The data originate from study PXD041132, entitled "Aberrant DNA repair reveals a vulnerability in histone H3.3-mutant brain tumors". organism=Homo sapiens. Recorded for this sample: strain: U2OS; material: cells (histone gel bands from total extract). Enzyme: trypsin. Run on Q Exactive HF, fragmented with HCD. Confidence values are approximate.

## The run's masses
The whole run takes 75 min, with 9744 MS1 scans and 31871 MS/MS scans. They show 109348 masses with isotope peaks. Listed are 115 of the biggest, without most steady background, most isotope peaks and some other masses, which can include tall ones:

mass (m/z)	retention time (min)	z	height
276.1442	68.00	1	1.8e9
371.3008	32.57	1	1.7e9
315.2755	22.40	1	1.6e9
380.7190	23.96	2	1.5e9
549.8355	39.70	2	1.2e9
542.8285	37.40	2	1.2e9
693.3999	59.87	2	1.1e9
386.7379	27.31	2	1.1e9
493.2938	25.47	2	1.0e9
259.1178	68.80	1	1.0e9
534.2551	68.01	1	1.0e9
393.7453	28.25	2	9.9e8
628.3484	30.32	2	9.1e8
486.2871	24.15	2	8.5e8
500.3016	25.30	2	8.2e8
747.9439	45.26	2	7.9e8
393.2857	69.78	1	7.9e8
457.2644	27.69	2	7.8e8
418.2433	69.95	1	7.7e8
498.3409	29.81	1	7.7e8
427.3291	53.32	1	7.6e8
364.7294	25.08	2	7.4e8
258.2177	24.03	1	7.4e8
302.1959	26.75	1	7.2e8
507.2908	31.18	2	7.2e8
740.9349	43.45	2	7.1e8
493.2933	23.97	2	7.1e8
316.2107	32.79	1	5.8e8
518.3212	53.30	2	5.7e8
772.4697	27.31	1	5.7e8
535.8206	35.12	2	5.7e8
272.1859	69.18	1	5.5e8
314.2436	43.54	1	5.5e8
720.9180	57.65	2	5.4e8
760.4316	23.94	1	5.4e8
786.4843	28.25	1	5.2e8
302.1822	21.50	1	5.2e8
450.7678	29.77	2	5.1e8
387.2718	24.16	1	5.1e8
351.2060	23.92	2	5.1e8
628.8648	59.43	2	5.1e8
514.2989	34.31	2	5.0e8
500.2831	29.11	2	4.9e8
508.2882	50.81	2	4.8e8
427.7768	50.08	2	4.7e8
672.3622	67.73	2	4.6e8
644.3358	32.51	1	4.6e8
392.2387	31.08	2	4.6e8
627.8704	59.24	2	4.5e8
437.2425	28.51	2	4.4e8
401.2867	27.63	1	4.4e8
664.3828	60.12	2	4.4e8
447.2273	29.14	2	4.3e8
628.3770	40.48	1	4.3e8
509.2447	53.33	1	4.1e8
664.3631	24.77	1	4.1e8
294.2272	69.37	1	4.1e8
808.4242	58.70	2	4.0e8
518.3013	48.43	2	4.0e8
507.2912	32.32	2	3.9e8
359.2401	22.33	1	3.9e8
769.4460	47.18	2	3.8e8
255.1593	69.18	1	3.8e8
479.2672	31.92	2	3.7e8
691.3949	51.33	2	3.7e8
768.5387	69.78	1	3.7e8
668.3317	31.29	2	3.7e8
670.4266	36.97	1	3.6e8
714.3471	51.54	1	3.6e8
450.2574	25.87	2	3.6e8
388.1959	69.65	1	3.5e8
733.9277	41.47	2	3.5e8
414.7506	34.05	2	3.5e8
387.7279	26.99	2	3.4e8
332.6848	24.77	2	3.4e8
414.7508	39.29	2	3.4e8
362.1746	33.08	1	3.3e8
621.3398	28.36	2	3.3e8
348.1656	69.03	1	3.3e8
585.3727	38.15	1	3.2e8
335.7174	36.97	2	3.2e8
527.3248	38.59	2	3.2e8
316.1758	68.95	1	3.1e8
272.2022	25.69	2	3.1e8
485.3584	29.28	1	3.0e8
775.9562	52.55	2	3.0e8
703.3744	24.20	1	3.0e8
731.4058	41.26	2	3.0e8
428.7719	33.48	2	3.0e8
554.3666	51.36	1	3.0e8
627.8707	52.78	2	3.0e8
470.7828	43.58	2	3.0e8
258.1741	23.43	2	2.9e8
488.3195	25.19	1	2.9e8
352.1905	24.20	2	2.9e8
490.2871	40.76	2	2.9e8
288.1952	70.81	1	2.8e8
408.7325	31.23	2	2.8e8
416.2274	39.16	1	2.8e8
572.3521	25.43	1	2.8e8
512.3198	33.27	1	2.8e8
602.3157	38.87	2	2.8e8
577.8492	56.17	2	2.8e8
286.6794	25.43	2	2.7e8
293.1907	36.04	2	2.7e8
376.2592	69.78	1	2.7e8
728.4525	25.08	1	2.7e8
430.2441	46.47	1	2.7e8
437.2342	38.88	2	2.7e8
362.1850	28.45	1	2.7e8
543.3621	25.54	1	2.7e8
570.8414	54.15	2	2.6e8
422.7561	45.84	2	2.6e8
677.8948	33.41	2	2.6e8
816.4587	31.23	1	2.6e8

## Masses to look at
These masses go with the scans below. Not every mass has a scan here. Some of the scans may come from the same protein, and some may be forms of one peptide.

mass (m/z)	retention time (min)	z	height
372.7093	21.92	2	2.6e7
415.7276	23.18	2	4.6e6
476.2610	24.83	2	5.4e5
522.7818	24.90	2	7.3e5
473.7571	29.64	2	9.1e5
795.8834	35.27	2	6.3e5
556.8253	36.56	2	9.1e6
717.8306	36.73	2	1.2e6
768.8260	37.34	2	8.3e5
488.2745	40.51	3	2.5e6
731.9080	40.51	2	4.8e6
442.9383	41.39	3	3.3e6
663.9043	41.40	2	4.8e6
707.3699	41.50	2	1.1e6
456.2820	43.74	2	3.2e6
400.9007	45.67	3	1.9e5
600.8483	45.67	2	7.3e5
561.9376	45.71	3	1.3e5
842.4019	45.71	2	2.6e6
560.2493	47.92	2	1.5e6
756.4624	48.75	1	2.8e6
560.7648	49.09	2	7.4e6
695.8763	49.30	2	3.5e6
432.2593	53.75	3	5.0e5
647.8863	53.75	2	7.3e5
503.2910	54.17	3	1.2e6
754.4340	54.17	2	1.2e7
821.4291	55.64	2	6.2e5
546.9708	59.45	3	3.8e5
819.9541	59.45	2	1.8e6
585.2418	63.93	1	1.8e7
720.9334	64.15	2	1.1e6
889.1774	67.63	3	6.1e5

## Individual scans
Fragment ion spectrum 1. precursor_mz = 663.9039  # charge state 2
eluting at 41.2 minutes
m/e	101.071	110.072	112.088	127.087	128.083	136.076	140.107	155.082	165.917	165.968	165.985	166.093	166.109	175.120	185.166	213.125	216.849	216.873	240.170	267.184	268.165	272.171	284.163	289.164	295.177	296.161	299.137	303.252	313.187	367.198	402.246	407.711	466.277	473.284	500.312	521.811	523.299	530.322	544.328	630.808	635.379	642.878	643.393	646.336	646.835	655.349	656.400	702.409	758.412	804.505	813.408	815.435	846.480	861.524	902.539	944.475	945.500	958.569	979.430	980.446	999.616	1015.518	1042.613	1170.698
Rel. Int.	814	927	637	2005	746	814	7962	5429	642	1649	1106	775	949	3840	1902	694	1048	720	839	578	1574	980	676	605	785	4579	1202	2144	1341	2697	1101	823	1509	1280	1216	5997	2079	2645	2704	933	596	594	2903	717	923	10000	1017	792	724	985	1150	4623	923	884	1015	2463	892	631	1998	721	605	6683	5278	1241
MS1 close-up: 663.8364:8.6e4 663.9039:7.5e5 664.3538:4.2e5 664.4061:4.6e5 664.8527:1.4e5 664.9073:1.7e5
Annotation: 521.811 -> y9-NH3++, 155.082 -> b2, 1042.613 -> y9-NH3, 175.120 -> y1, 530.322 -> y9++, 523.299 -> y5, 127.087 -> a2, 268.165 -> b3, 466.277 -> y4, 473.284 -> y8-NH3++, 804.505 -> b7, 272.171 -> y2, 846.480 -> y7-NH3, 861.524 -> b8, 240.170 -> a3, 112.088 -> imm(R-NH3), 958.569 -> b9
Proposed sequence: GPLPVK[Propionyl]RGPPPR
Reliability: 0.85

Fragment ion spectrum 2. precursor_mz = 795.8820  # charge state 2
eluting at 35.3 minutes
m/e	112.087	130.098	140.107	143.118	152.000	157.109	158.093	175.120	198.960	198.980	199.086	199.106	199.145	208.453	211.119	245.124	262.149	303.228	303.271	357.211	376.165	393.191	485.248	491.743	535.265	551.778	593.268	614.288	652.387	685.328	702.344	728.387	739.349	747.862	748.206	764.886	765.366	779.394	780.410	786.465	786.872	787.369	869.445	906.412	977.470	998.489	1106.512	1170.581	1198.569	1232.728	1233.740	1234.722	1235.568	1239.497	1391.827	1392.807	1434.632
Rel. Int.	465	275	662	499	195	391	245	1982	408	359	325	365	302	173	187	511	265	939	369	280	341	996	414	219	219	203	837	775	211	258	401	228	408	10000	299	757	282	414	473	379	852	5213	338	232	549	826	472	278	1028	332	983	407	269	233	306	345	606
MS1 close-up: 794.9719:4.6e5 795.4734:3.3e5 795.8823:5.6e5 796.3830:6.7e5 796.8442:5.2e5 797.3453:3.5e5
Annotation: 787.369 -> parent-NH3++, 175.120 -> y1, 1198.569 -> b10, 393.191 -> y3, 786.872 -> parent-H2O++, 593.268 -> y5, 998.489 -> b8, 614.288 -> b5, 1434.632 -> y12, 977.470 -> y8, 245.124 -> y2-NH3, 1106.512 -> y9, 112.087 -> imm(R-NH3), 485.248 -> b4, 157.109 -> y1-H2O, 376.165 -> y3-NH3, 869.445 -> b7, 1235.568 -> y10, 262.149 -> y2, 685.328 -> b6, 158.093 -> y1-NH3, 535.265 -> b9++, 211.119 -> b2-NH3
Proposed sequence: RAQEEAK[Propionyl]EAEMSR
Reliability: 0.90

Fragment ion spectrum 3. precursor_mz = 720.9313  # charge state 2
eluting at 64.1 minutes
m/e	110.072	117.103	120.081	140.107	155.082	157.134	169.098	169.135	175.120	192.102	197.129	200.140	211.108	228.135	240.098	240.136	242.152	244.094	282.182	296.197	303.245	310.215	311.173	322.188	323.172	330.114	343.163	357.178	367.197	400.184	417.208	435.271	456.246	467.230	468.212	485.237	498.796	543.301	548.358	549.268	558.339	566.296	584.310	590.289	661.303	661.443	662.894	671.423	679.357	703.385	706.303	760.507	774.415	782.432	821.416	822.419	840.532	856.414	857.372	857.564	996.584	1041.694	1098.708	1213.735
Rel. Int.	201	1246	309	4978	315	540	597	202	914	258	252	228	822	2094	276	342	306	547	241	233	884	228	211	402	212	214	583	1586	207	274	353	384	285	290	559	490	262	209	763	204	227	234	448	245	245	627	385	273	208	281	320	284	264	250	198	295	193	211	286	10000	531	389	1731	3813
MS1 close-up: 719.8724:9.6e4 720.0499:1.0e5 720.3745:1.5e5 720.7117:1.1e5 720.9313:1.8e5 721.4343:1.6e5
Annotation: 857.564 -> y7, 1213.735 -> y10, 228.135 -> b2, 1098.708 -> y9, 357.178 -> internal DGK[Propionyl], 175.120 -> y1, 211.108 -> b2-NH3, 548.358 -> y4, 661.443 -> y5, 343.163 -> b3, 244.094 -> internal QD, 485.237 -> internal QDGK[Propionyl], 584.310 -> b5, 322.188 -> y2, 1041.694 -> y8, 662.894 -> y11-NH3++, 435.271 -> y3, 120.081 -> imm(F), 242.152 -> internal GK[Propionyl], 760.507 -> y6, 400.184 -> b4, 197.129 -> internal PV, 282.182 -> internal K[Propionyl]P, 566.296 -> b5-H2O, 310.215 -> internal PVI, 200.140 -> a2, 169.135 -> internal PV-CO, 840.532 -> y7-NH3
Proposed sequence: VQDGK[Propionyl]PVILLFR
Reliability: 0.90

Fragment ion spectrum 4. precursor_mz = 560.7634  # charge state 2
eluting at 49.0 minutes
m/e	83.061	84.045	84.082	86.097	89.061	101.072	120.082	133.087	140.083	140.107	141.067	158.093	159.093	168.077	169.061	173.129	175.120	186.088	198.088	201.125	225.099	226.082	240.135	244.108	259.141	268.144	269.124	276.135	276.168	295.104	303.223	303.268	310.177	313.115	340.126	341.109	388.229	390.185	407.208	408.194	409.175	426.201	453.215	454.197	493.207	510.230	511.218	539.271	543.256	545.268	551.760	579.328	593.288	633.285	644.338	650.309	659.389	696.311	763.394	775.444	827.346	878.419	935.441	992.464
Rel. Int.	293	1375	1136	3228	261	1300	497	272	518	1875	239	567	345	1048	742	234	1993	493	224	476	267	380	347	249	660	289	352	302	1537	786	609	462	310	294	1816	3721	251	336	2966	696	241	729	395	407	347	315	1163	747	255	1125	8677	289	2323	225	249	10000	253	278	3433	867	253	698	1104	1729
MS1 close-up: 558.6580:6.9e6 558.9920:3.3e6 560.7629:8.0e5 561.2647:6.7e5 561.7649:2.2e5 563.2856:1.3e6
Annotation: 650.309 -> y5, 551.760 -> parent-H2O++, 341.109 -> b4-NH3, 763.394 -> y6, 86.097 -> imm(L/I), 407.208 -> y3, 593.288 -> y4, 175.120 -> y1, 340.126 -> b4-H2O, 992.464 -> y9, 276.168 -> y2, 84.045 -> imm(Q-NH3), 101.072 -> a1, 511.218 -> b6-NH3, 935.441 -> y8, 168.077 -> b2-H2O, 169.061 -> b2-NH3, 878.419 -> y7, 259.141 -> y2-NH3, 158.093 -> a2, 186.088 -> b2, 454.197 -> b5-NH3, 453.215 -> b5-H2O, 226.082 -> b3-NH3, 159.093 -> imm(W), 390.185 -> y3-NH3, 510.230 -> b6-H2O, 696.311 -> b7-H2O, 225.099 -> b3-H2O, 827.346 -> b8-H2O, 244.108 -> internal GW, 633.285 -> y5-NH3
Proposed sequence: QGGDLGWMTR
Reliability: 0.99

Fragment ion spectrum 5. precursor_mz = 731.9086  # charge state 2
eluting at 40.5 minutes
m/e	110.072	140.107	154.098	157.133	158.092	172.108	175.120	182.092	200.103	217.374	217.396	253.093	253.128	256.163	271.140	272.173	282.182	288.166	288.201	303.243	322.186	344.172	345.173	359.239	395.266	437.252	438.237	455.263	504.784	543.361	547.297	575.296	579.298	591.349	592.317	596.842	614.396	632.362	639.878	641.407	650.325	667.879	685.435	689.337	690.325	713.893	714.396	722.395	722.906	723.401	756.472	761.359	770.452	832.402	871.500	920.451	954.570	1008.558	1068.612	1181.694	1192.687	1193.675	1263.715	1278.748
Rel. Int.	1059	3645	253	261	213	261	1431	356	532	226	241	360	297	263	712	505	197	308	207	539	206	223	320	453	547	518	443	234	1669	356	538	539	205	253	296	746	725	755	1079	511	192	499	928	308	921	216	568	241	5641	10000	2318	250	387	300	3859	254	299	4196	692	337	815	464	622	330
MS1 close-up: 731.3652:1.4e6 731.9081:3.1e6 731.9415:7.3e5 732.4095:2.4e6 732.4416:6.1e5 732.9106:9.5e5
Annotation: 723.401 -> parent-NH3++, 722.906 -> parent-H2O++, 1008.558 -> y9, 871.500 -> y8, 756.472 -> y7, 504.784 -> y9++, 175.120 -> y1, 110.072 -> imm(H), 685.435 -> y6, 690.325 -> b6-NH3, 1192.687 -> y10, 632.362 -> y11++, 596.842 -> y10++, 614.396 -> y5, 271.140 -> b3, 1263.715 -> y11, 575.296 -> b5-NH3, 200.103 -> b2, 437.252 -> b4-H2O, 667.879 -> y12++, 359.239 -> y3, 438.237 -> b4-NH3, 253.093 -> internal HD, 182.092 -> b2-H2O, 543.361 -> y4, 345.173 -> b6-H2O++, 689.337 -> b6-H2O, 832.402 -> b8-NH3, 253.128 -> b3-H2O, 592.317 -> b5, 256.163 -> internal AK[Propionyl], 172.108 -> a2, 920.451 -> b9, 761.359 -> b7-NH3, 455.263 -> b4, 158.092 -> y1-NH3, 288.201 -> y2, 322.186 -> internal K[Propionyl]H
Proposed sequence: QAAK[Propionyl]HDAAAK[Propionyl]ALR
Reliability: 0.90

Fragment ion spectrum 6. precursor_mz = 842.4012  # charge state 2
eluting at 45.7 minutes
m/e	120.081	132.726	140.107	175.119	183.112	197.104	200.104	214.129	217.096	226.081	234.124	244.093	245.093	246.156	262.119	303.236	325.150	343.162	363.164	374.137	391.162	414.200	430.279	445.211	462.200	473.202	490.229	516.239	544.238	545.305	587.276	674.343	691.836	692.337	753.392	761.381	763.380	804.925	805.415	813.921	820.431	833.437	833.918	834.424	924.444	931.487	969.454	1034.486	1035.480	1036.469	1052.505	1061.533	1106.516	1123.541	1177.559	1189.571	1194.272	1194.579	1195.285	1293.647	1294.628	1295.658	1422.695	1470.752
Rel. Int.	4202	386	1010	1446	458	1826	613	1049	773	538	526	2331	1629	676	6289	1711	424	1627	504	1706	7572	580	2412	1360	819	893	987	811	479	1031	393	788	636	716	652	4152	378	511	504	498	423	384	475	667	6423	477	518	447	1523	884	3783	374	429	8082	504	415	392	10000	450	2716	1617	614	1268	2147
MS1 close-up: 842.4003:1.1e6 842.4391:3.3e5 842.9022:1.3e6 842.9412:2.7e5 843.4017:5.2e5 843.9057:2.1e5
Annotation: 1194.579 -> y10, 1123.541 -> y9, 391.162 -> b3, 924.444 -> y7, 262.119 -> b2, 120.081 -> imm(F), 761.381 -> y6, 1052.505 -> y8, 1293.647 -> y11, 430.279 -> y3, 244.093 -> internal NE, 374.137 -> b3-NH3, 245.093 -> b2-NH3, 343.162 -> internal NEV, 1035.480 -> y8-NH3, 175.119 -> y1, 1422.695 -> y12, 545.305 -> y4, 490.229 -> b4, 473.202 -> b4-NH3, 674.343 -> y5, 246.156 -> y2, 200.104 -> internal AQ, 414.200 -> internal NEVA, 226.081 -> internal NE-H2O, 234.124 -> a2, 1177.559 -> y10-NH3, 363.164 -> a3, 544.238 -> b5-NH3, 1034.486 -> y8-H2O, 1106.516 -> y9-NH3, 325.150 -> internal NEV-H2O
Proposed sequence: FNEVAAQYSEDK[Propionyl]AR
Reliability: 0.90

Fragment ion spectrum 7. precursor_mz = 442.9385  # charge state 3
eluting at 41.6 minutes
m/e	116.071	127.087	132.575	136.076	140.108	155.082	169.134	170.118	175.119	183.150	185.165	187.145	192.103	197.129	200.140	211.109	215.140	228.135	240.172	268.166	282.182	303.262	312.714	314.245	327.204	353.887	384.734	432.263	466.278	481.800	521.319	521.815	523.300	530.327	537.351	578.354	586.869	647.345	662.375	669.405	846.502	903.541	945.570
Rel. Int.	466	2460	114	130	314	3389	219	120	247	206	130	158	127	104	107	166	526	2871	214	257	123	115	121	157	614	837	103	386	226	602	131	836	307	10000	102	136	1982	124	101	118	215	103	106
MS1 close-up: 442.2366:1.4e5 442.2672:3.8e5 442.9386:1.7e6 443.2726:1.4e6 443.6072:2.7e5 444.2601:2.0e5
The same neutral mass as scan 1, at another charge and at about the same time. Recurring here: scan 1's b2, b3, y1, y4, y5 and y9++.
Annotation: 530.327 -> y9++, 155.082 -> b2, 127.087 -> a2, 586.869 -> y10++, 353.887 -> y9+++, 521.815 -> y9-NH3++, 481.800 -> y8++, 432.263 -> y7++, 523.300 -> y5, 268.166 -> b3, 175.119 -> y1, 466.278 -> y4, 169.134 -> internal PV-CO, 846.502 -> y7-NH3, 240.172 -> a3, 578.354 -> y10-NH3++, 945.570 -> y8-NH3, 197.129 -> internal PV, 537.351 -> internal PVK[Propionyl]R, 662.375 -> y6-NH3
Proposed sequence: GPLPVK[Propionyl]RGPPPR
Reliability: 0.90

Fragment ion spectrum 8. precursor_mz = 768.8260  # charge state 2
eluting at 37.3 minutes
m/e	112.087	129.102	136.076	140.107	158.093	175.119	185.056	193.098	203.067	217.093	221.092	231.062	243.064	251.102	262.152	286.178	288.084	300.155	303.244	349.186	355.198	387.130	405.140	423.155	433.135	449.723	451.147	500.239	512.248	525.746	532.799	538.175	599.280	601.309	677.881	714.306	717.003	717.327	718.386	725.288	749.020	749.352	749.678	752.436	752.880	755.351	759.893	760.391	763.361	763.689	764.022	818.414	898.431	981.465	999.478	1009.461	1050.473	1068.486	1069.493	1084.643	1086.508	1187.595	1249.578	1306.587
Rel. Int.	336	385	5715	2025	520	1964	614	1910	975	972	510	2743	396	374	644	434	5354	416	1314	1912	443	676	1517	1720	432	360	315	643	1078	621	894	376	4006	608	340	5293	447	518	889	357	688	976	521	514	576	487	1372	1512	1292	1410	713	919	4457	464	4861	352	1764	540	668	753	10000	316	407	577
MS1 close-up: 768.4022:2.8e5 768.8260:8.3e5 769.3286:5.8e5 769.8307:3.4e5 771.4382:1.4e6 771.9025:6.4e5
Annotation: 1086.508 -> y9, 136.076 -> imm(Y), 288.084 -> b3, 714.306 -> y6, 999.478 -> y8, 898.431 -> y7, 599.280 -> y5, 231.062 -> b2, 175.119 -> y1, 349.186 -> y3, 193.098 -> internal GY-CO, 423.155 -> a4, 512.248 -> y4, 203.067 -> a2, 1069.493 -> y9-NH3, 262.152 -> y2, 500.239 -> y8++, 1306.587 -> y11, 158.093 -> y1-NH3, 221.092 -> internal GY, 981.465 -> y8-H2O, 286.178 -> internal TK[Propionyl], 433.135 -> b4-H2O, 300.155 -> internal K[Propionyl]D, 1249.578 -> y10, 538.175 -> b5, 251.102 -> internal YS, 449.723 -> y7++, 112.087 -> imm(R-NH3), 451.147 -> b4
Proposed sequence: DDGYSTK[Propionyl]DSYSSR
Reliability: 0.90

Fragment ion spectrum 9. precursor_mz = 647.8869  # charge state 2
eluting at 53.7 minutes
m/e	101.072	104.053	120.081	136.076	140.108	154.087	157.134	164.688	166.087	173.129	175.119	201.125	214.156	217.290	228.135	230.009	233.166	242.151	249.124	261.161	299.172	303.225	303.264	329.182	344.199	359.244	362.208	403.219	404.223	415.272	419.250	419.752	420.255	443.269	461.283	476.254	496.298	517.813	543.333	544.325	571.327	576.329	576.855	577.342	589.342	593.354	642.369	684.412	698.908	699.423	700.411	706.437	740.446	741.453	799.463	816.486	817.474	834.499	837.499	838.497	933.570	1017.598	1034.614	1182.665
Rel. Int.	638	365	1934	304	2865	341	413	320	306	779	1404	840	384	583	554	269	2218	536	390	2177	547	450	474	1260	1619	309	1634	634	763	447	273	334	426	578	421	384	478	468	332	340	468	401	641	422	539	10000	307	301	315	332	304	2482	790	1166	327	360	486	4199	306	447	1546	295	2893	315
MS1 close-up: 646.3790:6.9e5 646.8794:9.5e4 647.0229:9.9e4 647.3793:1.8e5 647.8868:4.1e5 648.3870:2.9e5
Annotation: 593.354 -> y4, 834.499 -> y6, 1034.614 -> y8, 706.437 -> y5, 233.166 -> a2, 261.161 -> b2, 120.081 -> imm(F), 362.208 -> b3, 344.199 -> b3-H2O, 933.570 -> y7, 175.119 -> y1, 329.182 -> internal TVQ, 201.125 -> internal TV, 173.129 -> internal TV-CO, 101.072 -> imm(Q), 443.269 -> b4-H2O, 228.135 -> internal VQ, 589.342 -> b5, 242.151 -> internal QI, 817.474 -> y6-NH3, 496.298 -> y3, 517.813 -> y8++, 571.327 -> b5-H2O, 461.283 -> b4, 576.329 -> y4-NH3, 249.124 -> internal FT, 214.156 -> internal QI-CO, 476.254 -> internal FTVQ, 799.463 -> b7, 359.244 -> y2, 684.412 -> b6-H2O, 1017.598 -> y8-NH3
Proposed sequence: LFTVQIPHK[Propionyl]R
Reliability: 0.90

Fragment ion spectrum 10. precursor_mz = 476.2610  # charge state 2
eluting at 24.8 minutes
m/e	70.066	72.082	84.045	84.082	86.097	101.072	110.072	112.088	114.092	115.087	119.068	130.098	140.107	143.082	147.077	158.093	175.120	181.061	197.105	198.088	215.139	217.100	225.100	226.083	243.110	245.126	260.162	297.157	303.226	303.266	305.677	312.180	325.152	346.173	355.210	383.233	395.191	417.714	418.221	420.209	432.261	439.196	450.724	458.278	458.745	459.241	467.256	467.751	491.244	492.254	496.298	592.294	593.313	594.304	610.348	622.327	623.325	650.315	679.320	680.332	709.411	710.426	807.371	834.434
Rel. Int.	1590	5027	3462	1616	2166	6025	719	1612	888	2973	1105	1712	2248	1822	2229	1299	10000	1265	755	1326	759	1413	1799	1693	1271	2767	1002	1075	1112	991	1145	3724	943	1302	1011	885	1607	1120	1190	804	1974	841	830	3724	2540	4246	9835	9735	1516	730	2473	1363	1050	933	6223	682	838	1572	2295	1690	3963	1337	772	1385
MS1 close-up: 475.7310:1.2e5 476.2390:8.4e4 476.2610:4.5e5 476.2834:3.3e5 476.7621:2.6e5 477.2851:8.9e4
Annotation: 175.120 -> y1, 467.256 -> parent-H2O++, 467.751 -> parent-NH3++, 610.348 -> y4, 101.072 -> a1, 72.082 -> imm(V), 709.411 -> y5, 312.180 -> y2, 84.045 -> imm(Q-NH3), 496.298 -> y3, 225.100 -> b2-H2O, 226.083 -> b2-NH3, 112.088 -> imm(R-NH3), 158.093 -> y1-NH3, 243.110 -> b2, 305.677 -> y4++, 297.157 -> y4-NH3++, 593.313 -> y4-NH3, 355.210 -> y5++, 325.152 -> b3-NH3, 439.196 -> b4-NH3, 623.325 -> b5-NH3, 110.072 -> imm(H), 622.327 -> b5-H2O
Proposed sequence: QNVNK[Propionyl]HR
Reliability: 0.90

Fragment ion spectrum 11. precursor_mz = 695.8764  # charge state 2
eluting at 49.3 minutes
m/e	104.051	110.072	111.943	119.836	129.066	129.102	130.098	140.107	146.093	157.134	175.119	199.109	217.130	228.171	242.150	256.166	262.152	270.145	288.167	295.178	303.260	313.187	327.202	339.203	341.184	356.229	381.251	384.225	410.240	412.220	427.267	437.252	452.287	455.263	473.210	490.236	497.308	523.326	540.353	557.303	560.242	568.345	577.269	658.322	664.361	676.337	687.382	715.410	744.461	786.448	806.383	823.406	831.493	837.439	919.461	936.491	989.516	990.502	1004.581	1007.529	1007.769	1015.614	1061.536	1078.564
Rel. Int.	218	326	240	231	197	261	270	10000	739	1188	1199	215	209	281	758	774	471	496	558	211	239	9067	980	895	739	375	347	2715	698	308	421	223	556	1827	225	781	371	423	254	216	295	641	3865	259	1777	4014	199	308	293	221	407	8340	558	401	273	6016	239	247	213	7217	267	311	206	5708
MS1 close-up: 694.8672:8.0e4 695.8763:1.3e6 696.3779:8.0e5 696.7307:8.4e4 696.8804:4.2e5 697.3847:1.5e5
Annotation: 313.187 -> b3, 823.406 -> y7, 1007.529 -> y9, 936.491 -> y8, 1078.564 -> y10, 676.337 -> y6, 577.269 -> y5, 384.225 -> b4, 455.263 -> b5, 175.119 -> y1, 327.202 -> internal K[Propionyl]AA, 490.236 -> y4, 256.166 -> internal K[Propionyl]A, 242.150 -> internal GK[Propionyl], 568.345 -> b6, 262.152 -> y2, 427.267 -> a5, 806.383 -> y7-NH3, 356.229 -> a4, 715.410 -> b7, 560.242 -> y5-NH3, 228.171 -> internal K[Propionyl]A-CO, 919.461 -> y8-NH3, 658.322 -> y6-H2O, 540.353 -> a6, 990.502 -> y9-NH3, 989.516 -> y9-H2O, 473.210 -> y4-NH3, 437.252 -> b5-H2O, 295.178 -> b3-H2O, 1061.536 -> y10-NH3, 129.066 -> b2
Proposed sequence: AGK[Propionyl]AALFVSNNSR
Reliability: 0.90

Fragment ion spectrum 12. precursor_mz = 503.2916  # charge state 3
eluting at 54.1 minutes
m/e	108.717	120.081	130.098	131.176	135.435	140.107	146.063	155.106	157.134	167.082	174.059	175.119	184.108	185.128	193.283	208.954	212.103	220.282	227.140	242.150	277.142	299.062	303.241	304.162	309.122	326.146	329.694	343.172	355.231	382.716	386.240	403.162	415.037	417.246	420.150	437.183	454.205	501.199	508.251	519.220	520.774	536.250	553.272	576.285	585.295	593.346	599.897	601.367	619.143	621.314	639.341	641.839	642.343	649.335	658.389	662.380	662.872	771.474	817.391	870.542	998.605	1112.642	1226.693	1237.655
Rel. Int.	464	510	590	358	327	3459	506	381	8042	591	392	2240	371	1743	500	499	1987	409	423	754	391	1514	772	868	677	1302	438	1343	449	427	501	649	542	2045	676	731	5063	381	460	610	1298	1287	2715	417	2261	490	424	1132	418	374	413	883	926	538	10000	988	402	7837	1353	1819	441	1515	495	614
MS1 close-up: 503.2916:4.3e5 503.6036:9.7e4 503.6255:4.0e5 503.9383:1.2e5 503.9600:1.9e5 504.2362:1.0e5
Annotation: 658.389 -> y5, 157.134 -> a2, 771.474 -> y6, 454.205 -> internal PNNQ, 553.272 -> internal PNNQV, 175.119 -> y1, 417.246 -> y3, 212.103 -> internal PN, 870.542 -> y7, 185.128 -> b2, 1112.642 -> y9, 326.146 -> internal PNN, 601.367 -> y4, 662.380 -> y11++, 304.162 -> y2, 242.150 -> internal GK[Propionyl], 386.240 -> y6++, 1226.693 -> y10, 998.605 -> y8, 329.694 -> y5++, 184.108 -> internal PN-CO
Proposed sequence: AIPNNQVLGK[Propionyl]IER
Reliability: 0.90

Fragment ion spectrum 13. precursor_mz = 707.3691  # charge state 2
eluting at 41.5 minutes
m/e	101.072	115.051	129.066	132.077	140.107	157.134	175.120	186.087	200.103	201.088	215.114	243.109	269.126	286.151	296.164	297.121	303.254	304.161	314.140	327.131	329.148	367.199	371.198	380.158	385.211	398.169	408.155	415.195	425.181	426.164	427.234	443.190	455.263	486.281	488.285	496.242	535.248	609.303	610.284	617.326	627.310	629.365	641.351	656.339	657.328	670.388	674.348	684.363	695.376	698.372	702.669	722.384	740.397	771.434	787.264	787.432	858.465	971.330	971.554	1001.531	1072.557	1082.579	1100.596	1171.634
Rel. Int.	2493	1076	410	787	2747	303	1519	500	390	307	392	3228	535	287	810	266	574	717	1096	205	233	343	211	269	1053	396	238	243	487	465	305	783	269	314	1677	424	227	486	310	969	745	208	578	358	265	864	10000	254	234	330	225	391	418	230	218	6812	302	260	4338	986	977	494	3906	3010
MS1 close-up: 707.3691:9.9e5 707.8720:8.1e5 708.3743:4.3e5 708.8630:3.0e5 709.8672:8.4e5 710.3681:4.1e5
Annotation: 674.348 -> y5, 787.432 -> y6, 971.554 -> y7, 1100.596 -> y8, 243.109 -> b3, 1171.634 -> y9, 101.072 -> imm(Q), 488.285 -> y3, 175.120 -> y1, 115.051 -> b2, 385.211 -> y6-H2O++, 617.326 -> y4, 443.190 -> b5, 627.310 -> b6, 304.161 -> y2, 186.087 -> internal GQ, 1082.579 -> y8-H2O, 425.181 -> b5-H2O, 609.303 -> b6-H2O, 426.164 -> b5-NH3, 740.397 -> b7, 215.114 -> a3, 722.384 -> b7-H2O, 200.103 -> internal QA, 656.339 -> y5-H2O, 698.372 -> parent-H2O++, 486.281 -> y7++, 610.284 -> b6-NH3, 201.088 -> internal AE, 286.151 -> y2-H2O, 297.121 -> b4-NH3, 657.328 -> y5-NH3, 415.195 -> a5, 329.148 -> internal QAE
Proposed sequence: GGQAEK[Propionyl]LGEK[Propionyl]ER
Reliability: 0.90

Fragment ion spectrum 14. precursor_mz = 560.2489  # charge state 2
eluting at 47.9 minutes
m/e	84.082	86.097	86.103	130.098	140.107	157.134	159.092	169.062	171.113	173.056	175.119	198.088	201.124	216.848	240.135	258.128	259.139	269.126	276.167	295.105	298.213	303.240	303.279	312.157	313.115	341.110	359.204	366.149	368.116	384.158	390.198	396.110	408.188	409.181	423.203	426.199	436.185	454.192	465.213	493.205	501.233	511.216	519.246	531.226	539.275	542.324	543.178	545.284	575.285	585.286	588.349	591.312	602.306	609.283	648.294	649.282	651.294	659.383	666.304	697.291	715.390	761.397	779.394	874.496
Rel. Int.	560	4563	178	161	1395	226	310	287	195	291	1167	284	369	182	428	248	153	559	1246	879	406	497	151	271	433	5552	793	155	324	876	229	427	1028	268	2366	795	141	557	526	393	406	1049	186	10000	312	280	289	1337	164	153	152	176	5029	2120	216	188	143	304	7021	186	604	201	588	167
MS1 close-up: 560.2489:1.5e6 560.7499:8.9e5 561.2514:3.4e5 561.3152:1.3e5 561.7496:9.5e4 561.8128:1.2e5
Annotation: 666.304 -> y5, 341.110 -> b4, 602.306 -> y5-CH4SO, 86.097 -> imm(L/I), 423.203 -> y3, 609.283 -> y4, 545.284 -> y4-CH4SO, 276.167 -> y2, 175.119 -> y1, 511.216 -> b6, 426.199 -> a5, 359.204 -> y3-CH4SO, 715.390 -> y6-CH4SO, 779.394 -> y6, 454.192 -> b5, 313.115 -> a4, 493.205 -> b6-H2O, 159.092 -> imm(W), 173.056 -> internal GD, 169.062 -> b2, 198.088 -> a3, 390.198 -> y6++, 648.294 -> y5-H2O, 171.113 -> internal LG, 649.282 -> y5-NH3, 697.291 -> b7, 259.139 -> y2-NH3, 436.185 -> b5-H2O
Proposed sequence: [Gln->pyro-Glu]-QGGDLGWM[Oxidation]TR
Reliability: 0.99

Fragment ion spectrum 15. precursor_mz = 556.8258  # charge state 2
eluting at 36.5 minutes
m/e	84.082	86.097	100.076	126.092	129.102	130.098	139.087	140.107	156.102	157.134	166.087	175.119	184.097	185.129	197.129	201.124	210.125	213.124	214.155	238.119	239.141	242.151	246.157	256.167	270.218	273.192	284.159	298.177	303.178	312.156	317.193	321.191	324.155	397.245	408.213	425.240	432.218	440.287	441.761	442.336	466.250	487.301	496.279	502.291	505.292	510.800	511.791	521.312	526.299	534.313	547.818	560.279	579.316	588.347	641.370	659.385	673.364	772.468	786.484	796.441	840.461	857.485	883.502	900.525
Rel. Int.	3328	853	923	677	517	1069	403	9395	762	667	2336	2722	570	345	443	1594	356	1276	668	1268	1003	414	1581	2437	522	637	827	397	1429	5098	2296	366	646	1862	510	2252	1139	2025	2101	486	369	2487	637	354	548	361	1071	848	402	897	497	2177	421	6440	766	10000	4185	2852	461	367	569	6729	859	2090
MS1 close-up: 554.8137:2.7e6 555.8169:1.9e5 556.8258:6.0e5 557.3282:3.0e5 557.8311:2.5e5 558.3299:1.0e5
Annotation: 857.485 -> y6, 673.364 -> y5, 175.119 -> y1, 256.167 -> b2, 560.279 -> y4, 440.287 -> b3, 303.178 -> y2, 432.218 -> y3, 239.141 -> b2-NH3, 86.097 -> imm(L/I), 521.312 -> y7++, 840.461 -> y6-NH3, 547.818 -> parent-H2O++
Proposed sequence: AK[Propionyl]K[Propionyl]LQEQR
Reliability: 0.90

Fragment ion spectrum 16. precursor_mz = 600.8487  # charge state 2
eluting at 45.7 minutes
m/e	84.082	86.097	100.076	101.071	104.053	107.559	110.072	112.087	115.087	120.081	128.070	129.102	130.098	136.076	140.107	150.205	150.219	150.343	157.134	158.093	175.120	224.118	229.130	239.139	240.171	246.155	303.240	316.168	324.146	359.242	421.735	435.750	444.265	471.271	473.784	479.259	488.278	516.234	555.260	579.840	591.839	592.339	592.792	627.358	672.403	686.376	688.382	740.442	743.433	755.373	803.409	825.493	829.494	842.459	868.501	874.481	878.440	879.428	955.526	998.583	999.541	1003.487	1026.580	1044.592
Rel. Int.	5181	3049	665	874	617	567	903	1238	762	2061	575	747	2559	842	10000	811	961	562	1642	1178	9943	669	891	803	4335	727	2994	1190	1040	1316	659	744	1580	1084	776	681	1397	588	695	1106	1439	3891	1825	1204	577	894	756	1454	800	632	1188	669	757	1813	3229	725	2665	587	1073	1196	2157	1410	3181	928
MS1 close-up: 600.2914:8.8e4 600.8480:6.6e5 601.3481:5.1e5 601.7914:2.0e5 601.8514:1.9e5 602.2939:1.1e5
Annotation: 175.120 -> y1, 592.339 -> parent-NH3++, 868.501 -> y7-NH3, 1026.580 -> b8, 86.097 -> imm(L/I), 999.541 -> y8-NH3, 842.459 -> b6, 157.134 -> a1, 740.442 -> y6-NH3, 591.839 -> parent-H2O++, 488.278 -> y4, 359.242 -> y3, 112.087 -> imm(R-NH3), 627.358 -> y5-NH3, 998.583 -> a8, 316.168 -> b2, 158.093 -> y1-NH3, 955.526 -> b7, 229.130 -> y2-NH3, 101.071 -> imm(Q), 246.155 -> y2, 421.735 -> b6++, 104.053 -> imm(M)
Proposed sequence: K[Propionyl]MQLRELAR
Reliability: 0.90

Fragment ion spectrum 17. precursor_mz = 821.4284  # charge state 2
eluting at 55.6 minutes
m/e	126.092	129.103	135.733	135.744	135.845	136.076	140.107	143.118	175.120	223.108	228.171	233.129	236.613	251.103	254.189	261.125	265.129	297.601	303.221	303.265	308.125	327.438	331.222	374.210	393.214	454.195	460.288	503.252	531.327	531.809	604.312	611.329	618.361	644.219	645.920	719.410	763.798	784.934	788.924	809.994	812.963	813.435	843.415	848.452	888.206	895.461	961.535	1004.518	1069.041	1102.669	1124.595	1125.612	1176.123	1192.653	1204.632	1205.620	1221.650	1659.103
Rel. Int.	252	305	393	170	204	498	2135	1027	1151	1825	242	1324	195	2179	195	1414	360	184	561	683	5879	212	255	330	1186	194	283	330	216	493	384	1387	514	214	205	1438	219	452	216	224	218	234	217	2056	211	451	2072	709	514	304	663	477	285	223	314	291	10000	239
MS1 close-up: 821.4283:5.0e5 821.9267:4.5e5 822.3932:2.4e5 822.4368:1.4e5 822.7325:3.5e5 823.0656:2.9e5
Annotation: 1221.650 -> y10, 308.125 -> b3, 251.103 -> b2, 961.535 -> y8, 848.452 -> y7, 223.108 -> a2, 719.410 -> y6, 261.125 -> internal PY, 611.329 -> y10++, 233.129 -> internal PY-CO, 175.120 -> y1, 1124.595 -> y9, 618.361 -> y5, 136.076 -> imm(Y), 503.252 -> internal PYIE, 374.210 -> internal IPY, 1204.632 -> y10-NH3, 460.288 -> y3, 531.327 -> y4
Proposed sequence: SYGIPYIETSAK[Propionyl]TR
Reliability: 0.90

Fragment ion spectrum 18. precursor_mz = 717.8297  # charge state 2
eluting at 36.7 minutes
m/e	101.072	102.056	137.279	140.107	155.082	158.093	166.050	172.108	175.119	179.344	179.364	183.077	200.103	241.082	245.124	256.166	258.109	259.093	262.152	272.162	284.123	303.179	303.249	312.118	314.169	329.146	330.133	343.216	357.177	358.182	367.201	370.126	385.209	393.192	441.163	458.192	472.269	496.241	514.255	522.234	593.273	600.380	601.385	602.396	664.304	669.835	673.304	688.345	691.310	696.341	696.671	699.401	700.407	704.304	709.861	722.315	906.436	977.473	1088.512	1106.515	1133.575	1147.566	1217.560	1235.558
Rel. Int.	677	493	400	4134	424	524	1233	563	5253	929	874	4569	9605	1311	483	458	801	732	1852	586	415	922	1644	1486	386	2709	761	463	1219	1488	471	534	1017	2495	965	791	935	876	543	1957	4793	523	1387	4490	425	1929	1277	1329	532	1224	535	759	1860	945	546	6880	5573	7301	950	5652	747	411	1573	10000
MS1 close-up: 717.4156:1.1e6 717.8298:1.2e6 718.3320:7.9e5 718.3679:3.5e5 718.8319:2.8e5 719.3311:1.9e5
Against scan 2, this peptide measures about 156.10 Da lighter. Recurring here: that scan's y1, y2, y3, y5, y8, y9 and y10. Moved by the same mass: scan 2's b4 to 329.146 (b3 here), b5 to 458.192 (b4 here).
Annotation: 1235.558 -> y10, 200.103 -> b2, 977.473 -> y8, 722.315 -> y6, 1106.515 -> y9, 906.436 -> y7, 175.119 -> y1, 593.273 -> y5, 183.077 -> b2-NH3, 329.146 -> b3, 393.192 -> y3, 522.234 -> y4, 262.152 -> y2, 312.118 -> b3-NH3, 241.082 -> internal EE-H2O, 673.304 -> y11-H2O++, 357.177 -> b6++, 385.209 -> internal EAK[Propionyl], 441.163 -> b4-NH3, 1088.512 -> y9-H2O, 704.304 -> y6-H2O, 258.109 -> internal QE, 458.192 -> b4, 259.093 -> internal EE, 101.072 -> imm(Q), 172.108 -> a2, 514.255 -> internal EEAK[Propionyl], 158.093 -> y1-NH3, 102.056 -> imm(E), 245.124 -> y2-NH3, 256.166 -> internal AK[Propionyl], 314.169 -> internal K[Propionyl]E
Proposed sequence: AQEEAK[Propionyl]EAEMSR
Reliability: 0.90

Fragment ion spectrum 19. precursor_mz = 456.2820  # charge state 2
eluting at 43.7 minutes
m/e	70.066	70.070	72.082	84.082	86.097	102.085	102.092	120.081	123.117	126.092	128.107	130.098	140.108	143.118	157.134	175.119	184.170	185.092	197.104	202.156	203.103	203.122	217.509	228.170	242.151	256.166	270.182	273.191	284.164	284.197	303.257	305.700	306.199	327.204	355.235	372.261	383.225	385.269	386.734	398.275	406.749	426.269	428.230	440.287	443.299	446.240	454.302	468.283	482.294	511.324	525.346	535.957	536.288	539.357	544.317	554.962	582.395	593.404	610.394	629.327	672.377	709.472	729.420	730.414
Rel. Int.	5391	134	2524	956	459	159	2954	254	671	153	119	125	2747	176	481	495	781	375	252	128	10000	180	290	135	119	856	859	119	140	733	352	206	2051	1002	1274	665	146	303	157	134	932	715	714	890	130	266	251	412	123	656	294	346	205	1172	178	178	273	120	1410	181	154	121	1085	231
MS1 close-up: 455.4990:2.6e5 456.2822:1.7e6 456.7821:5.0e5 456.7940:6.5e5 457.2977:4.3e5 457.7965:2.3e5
Annotation: 203.103 -> y2, 70.066 -> imm(P), 72.082 -> imm(V), 610.394 -> b5, 355.235 -> b3, 539.357 -> b4, 327.204 -> internal AK[Propionyl]A, 406.749 -> y7++, 440.287 -> internal K[Propionyl]AK[Propionyl], 270.182 -> b4++, 256.166 -> internal K[Propionyl]A, 284.197 -> b2, 511.324 -> internal K[Propionyl]AK[Propionyl]A, 185.092 -> y2-H2O, 582.395 -> a5, 305.700 -> b5++, 284.164 -> y3-H2O, 228.170 -> internal K[Propionyl]A-CO
Proposed sequence: VK[Propionyl]AK[Propionyl]AVPS
Reliability: 0.90

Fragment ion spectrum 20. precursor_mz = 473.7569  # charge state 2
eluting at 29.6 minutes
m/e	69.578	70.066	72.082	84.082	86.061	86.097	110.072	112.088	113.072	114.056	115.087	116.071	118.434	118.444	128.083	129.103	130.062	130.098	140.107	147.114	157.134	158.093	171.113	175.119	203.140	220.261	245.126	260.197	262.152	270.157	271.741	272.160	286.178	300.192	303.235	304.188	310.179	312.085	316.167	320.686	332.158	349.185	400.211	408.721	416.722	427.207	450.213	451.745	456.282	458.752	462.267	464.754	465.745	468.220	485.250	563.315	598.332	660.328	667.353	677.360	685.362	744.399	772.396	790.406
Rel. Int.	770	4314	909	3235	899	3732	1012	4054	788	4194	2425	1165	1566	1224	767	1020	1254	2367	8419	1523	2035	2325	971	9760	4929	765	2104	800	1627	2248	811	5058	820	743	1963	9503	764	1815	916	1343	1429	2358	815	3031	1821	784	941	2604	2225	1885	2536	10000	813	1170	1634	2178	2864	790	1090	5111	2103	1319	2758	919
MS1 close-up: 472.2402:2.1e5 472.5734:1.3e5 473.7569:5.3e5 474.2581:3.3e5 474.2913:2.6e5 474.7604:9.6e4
Annotation: 464.754 -> parent-H2O++, 175.119 -> y1, 677.360 -> y6, 114.056 -> b1, 112.088 -> imm(R-NH3), 86.097 -> imm(L/I), 408.721 -> y7-NH3++, 598.332 -> b5, 772.396 -> b7, 462.267 -> y4, 349.185 -> y3, 158.093 -> y1-NH3, 270.157 -> b2, 563.315 -> y5, 245.126 -> y2-NH3, 685.362 -> b6, 485.250 -> b4, 262.152 -> y2, 332.158 -> y3-NH3, 744.399 -> a7, 468.220 -> b4-NH3, 667.353 -> b6-H2O, 86.061 -> a1, 660.328 -> y6-NH3
Proposed sequence: [Acetyl]-ARNTLSSR
Reliability: 0.99

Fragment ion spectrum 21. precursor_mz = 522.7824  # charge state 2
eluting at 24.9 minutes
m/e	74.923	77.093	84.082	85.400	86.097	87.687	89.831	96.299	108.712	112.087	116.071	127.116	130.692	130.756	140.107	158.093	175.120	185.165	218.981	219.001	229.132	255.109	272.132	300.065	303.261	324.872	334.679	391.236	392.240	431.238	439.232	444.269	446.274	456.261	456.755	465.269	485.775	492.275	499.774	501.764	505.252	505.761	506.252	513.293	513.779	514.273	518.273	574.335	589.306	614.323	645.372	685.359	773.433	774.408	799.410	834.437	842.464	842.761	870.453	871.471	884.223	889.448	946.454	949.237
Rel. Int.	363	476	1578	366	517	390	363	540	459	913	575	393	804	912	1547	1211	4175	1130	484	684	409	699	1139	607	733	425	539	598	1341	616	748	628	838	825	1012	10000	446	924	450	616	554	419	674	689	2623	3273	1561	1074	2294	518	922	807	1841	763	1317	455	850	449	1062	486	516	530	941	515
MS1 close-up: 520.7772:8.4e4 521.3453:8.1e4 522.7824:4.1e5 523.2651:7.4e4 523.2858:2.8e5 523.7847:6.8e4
Annotation: 465.269 -> y8++, 175.120 -> y1, 514.273 -> parent-NH3++, 513.779 -> parent-H2O++, 589.306 -> y6, 773.433 -> y7, 518.273 -> y5, 799.410 -> b7, 158.093 -> y1-NH3, 272.132 -> b2, 870.453 -> b8, 456.755 -> y8-NH3++, 112.087 -> imm(R-NH3), 456.261 -> b3, 685.359 -> b6, 439.232 -> b3-NH3, 255.109 -> b2-NH3, 431.238 -> y4, 334.679 -> b6-NH3++, 614.323 -> b5, 229.132 -> y2-NH3
Proposed sequence: DRK[Propionyl]ASANAR
Reliability: 0.90

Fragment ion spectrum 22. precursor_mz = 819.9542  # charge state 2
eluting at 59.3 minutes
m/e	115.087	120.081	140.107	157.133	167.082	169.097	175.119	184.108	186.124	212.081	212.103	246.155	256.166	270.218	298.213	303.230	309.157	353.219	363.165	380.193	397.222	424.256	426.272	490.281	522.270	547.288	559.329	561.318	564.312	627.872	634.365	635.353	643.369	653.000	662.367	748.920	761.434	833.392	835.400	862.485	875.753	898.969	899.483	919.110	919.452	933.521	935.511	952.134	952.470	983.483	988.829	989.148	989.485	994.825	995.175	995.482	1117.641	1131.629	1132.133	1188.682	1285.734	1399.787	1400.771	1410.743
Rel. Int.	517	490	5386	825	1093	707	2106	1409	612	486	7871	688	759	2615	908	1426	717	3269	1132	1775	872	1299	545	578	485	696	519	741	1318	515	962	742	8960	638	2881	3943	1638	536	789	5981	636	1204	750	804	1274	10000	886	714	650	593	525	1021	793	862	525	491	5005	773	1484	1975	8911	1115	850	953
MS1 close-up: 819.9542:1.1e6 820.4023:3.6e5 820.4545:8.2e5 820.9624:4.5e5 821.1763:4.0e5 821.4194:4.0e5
Annotation: 933.521 -> y9, 643.369 -> y12++, 1285.734 -> y12, 212.103 -> internal PN, 862.485 -> y8, 1117.641 -> y10, 748.920 -> y14++, 353.219 -> internal PAK[Propionyl], 662.367 -> y6, 175.119 -> y1, 1188.682 -> y11, 380.193 -> internal APNP, 761.434 -> y7, 184.108 -> internal PN-CO, 564.312 -> internal PNPAK[Propionyl], 424.256 -> internal PAK[Propionyl]A, 1399.787 -> y13, 634.365 -> y12-H2O++, 1131.629 -> b12-H2O, 256.166 -> internal AK[Propionyl], 635.353 -> internal PNPAK[Propionyl]A, 561.318 -> y5, 309.157 -> internal PNP, 169.097 -> internal AP, 246.155 -> y2, 490.281 -> y4, 559.329 -> y10++, 115.087 -> a2, 522.270 -> b6
Proposed sequence: AAPNPAK[Propionyl]ATVTAMIAR
Reliability: 0.90

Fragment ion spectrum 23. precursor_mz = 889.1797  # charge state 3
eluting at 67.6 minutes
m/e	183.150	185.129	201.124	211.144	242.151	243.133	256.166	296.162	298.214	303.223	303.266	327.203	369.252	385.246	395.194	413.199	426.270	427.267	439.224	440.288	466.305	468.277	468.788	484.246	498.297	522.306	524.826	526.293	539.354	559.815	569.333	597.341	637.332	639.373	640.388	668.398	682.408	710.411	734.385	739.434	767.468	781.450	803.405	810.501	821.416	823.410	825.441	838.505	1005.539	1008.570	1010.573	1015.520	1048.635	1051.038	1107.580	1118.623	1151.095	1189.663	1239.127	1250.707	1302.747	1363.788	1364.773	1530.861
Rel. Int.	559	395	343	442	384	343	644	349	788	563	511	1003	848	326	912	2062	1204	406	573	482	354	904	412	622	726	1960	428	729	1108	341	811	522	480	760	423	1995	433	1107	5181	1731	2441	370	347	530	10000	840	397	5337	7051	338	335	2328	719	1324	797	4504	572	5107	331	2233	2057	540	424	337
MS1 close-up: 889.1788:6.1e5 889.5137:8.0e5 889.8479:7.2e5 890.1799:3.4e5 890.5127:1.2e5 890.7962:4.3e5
Annotation: 821.416 -> y7, 1005.539 -> y8, 838.505 -> b8, 734.385 -> y6, 1189.663 -> y10, 1118.623 -> y9, 767.468 -> b7, 1250.707 -> b12, 1302.747 -> y11, 668.398 -> b6, 522.306 -> y4, 426.270 -> b4, 539.354 -> b5, 327.203 -> internal AAK[Propionyl], 468.277 -> b9++, 369.252 -> internal AK[Propionyl]L, 298.214 -> internal K[Propionyl]L, 639.373 -> internal PISDII, 498.297 -> internal AK[Propionyl]LE, 1048.635 -> b10, 256.166 -> internal AK[Propionyl], 183.150 -> internal PI-CO, 1363.788 -> b13, 440.288 -> internal AAK[Propionyl]L, 637.332 -> y5, 211.144 -> internal PI, 524.826 -> b10++, 185.129 -> internal IA, 242.151 -> b3, 803.405 -> y7-H2O, 243.133 -> internal LE, 201.124 -> internal IS, 559.815 -> y9++, 1530.861 -> y13, 385.246 -> internal IK[Propionyl]S
Proposed sequence: VAAK[Propionyl]LEVAPISDIIAIK[Propionyl]SPDTFVR
Reliability: 0.85

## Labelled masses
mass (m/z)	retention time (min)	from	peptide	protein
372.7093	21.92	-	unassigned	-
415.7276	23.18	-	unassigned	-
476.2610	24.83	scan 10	QNVNK[Propionyl]HR	GEMIN2
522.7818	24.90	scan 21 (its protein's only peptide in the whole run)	DRK[Propionyl]ASANAR	SMARCC1 (rests on one peptide)
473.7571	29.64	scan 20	[Acetyl]-ARNTLSSR	ARPC5L
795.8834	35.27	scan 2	RAQEEAK[Propionyl]EAEMSR	DNAJC9
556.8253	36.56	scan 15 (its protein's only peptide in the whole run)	AK[Propionyl]K[Propionyl]LQEQR	RSRC2 (rests on one peptide)
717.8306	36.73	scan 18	AQEEAK[Propionyl]EAEMSR	DNAJC9
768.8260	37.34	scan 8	DDGYSTK[Propionyl]DSYSSR	RBMX (or a close relative)
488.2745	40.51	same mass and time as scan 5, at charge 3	QAAK[Propionyl]HDAAAK[Propionyl]ALR	STAU1
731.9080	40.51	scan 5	QAAK[Propionyl]HDAAAK[Propionyl]ALR	STAU1
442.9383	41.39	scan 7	GPLPVK[Propionyl]RGPPPR	RBMX (or a close relative)
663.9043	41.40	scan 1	GPLPVK[Propionyl]RGPPPR	RBMX (or a close relative)
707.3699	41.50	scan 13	GGQAEK[Propionyl]LGEK[Propionyl]ER	FARSA
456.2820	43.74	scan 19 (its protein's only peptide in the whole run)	VK[Propionyl]AK[Propionyl]AVPS	SIRT6 (rests on one peptide)
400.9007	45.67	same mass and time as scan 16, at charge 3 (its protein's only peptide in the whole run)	K[Propionyl]MQLRELAR	SF1 (rests on one peptide)
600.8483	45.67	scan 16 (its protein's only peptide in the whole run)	K[Propionyl]MQLRELAR	SF1 (rests on one peptide)
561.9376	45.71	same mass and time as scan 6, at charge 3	FNEVAAQYSEDK[Propionyl]AR	PIN4
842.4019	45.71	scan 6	FNEVAAQYSEDK[Propionyl]AR	PIN4
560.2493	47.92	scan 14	[Gln->pyro-Glu]-QGGDLGWM[Oxidation]TR	PIN4
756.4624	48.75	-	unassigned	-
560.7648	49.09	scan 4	QGGDLGWMTR	PIN4
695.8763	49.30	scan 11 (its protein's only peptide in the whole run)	AGK[Propionyl]AALFVSNNSR	PDXP (rests on one peptide)
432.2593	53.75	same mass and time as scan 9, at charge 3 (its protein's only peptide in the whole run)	LFTVQIPHK[Propionyl]R	PREB (rests on one peptide)
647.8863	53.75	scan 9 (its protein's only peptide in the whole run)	LFTVQIPHK[Propionyl]R	PREB (rests on one peptide)
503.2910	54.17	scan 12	AIPNNQVLGK[Propionyl]IER	EDF1
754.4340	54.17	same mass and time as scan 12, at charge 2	AIPNNQVLGK[Propionyl]IER	EDF1
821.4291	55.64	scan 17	SYGIPYIETSAK[Propionyl]TR	HRAS
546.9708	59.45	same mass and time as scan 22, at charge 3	AAPNPAK[Propionyl]ATVTAMIAR	STAU1
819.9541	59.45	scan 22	AAPNPAK[Propionyl]ATVTAMIAR	STAU1
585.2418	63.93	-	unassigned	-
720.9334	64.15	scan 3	VQDGK[Propionyl]PVILLFR	AAAS
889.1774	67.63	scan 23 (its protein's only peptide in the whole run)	VAAK[Propionyl]LEVAPISDIIAIK[Propionyl]SPDTFVR	ETFA (rests on one peptide)

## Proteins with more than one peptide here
- Scans 1, 7 and 8: 2 peptides of RNA-binding motif protein, X chromosome (RBMX, P38159). These scans cover residues 145-156 and 211-223 of its 391 residues. Each could also come from a close relative.
- Scans 2 and 18: 2 peptides of DnaJ homolog subfamily C member 9 (DNAJC9, Q8WXX5). These scans cover residues 192-204 of its 260 residues.
- Scans 4, 6 and 14: 2 peptides of Peptidyl-prolyl cis-trans isomerase NIMA-interacting 4 (PIN4, Q9Y237). These scans cover residues 64-87 of its 131 residues.
- Scans 5 and 22: 2 peptides of Double-stranded RNA-binding protein Staufen homolog 1 (STAU1, O95793). These scans cover residues 146-158 and 442-457 of its 577 residues.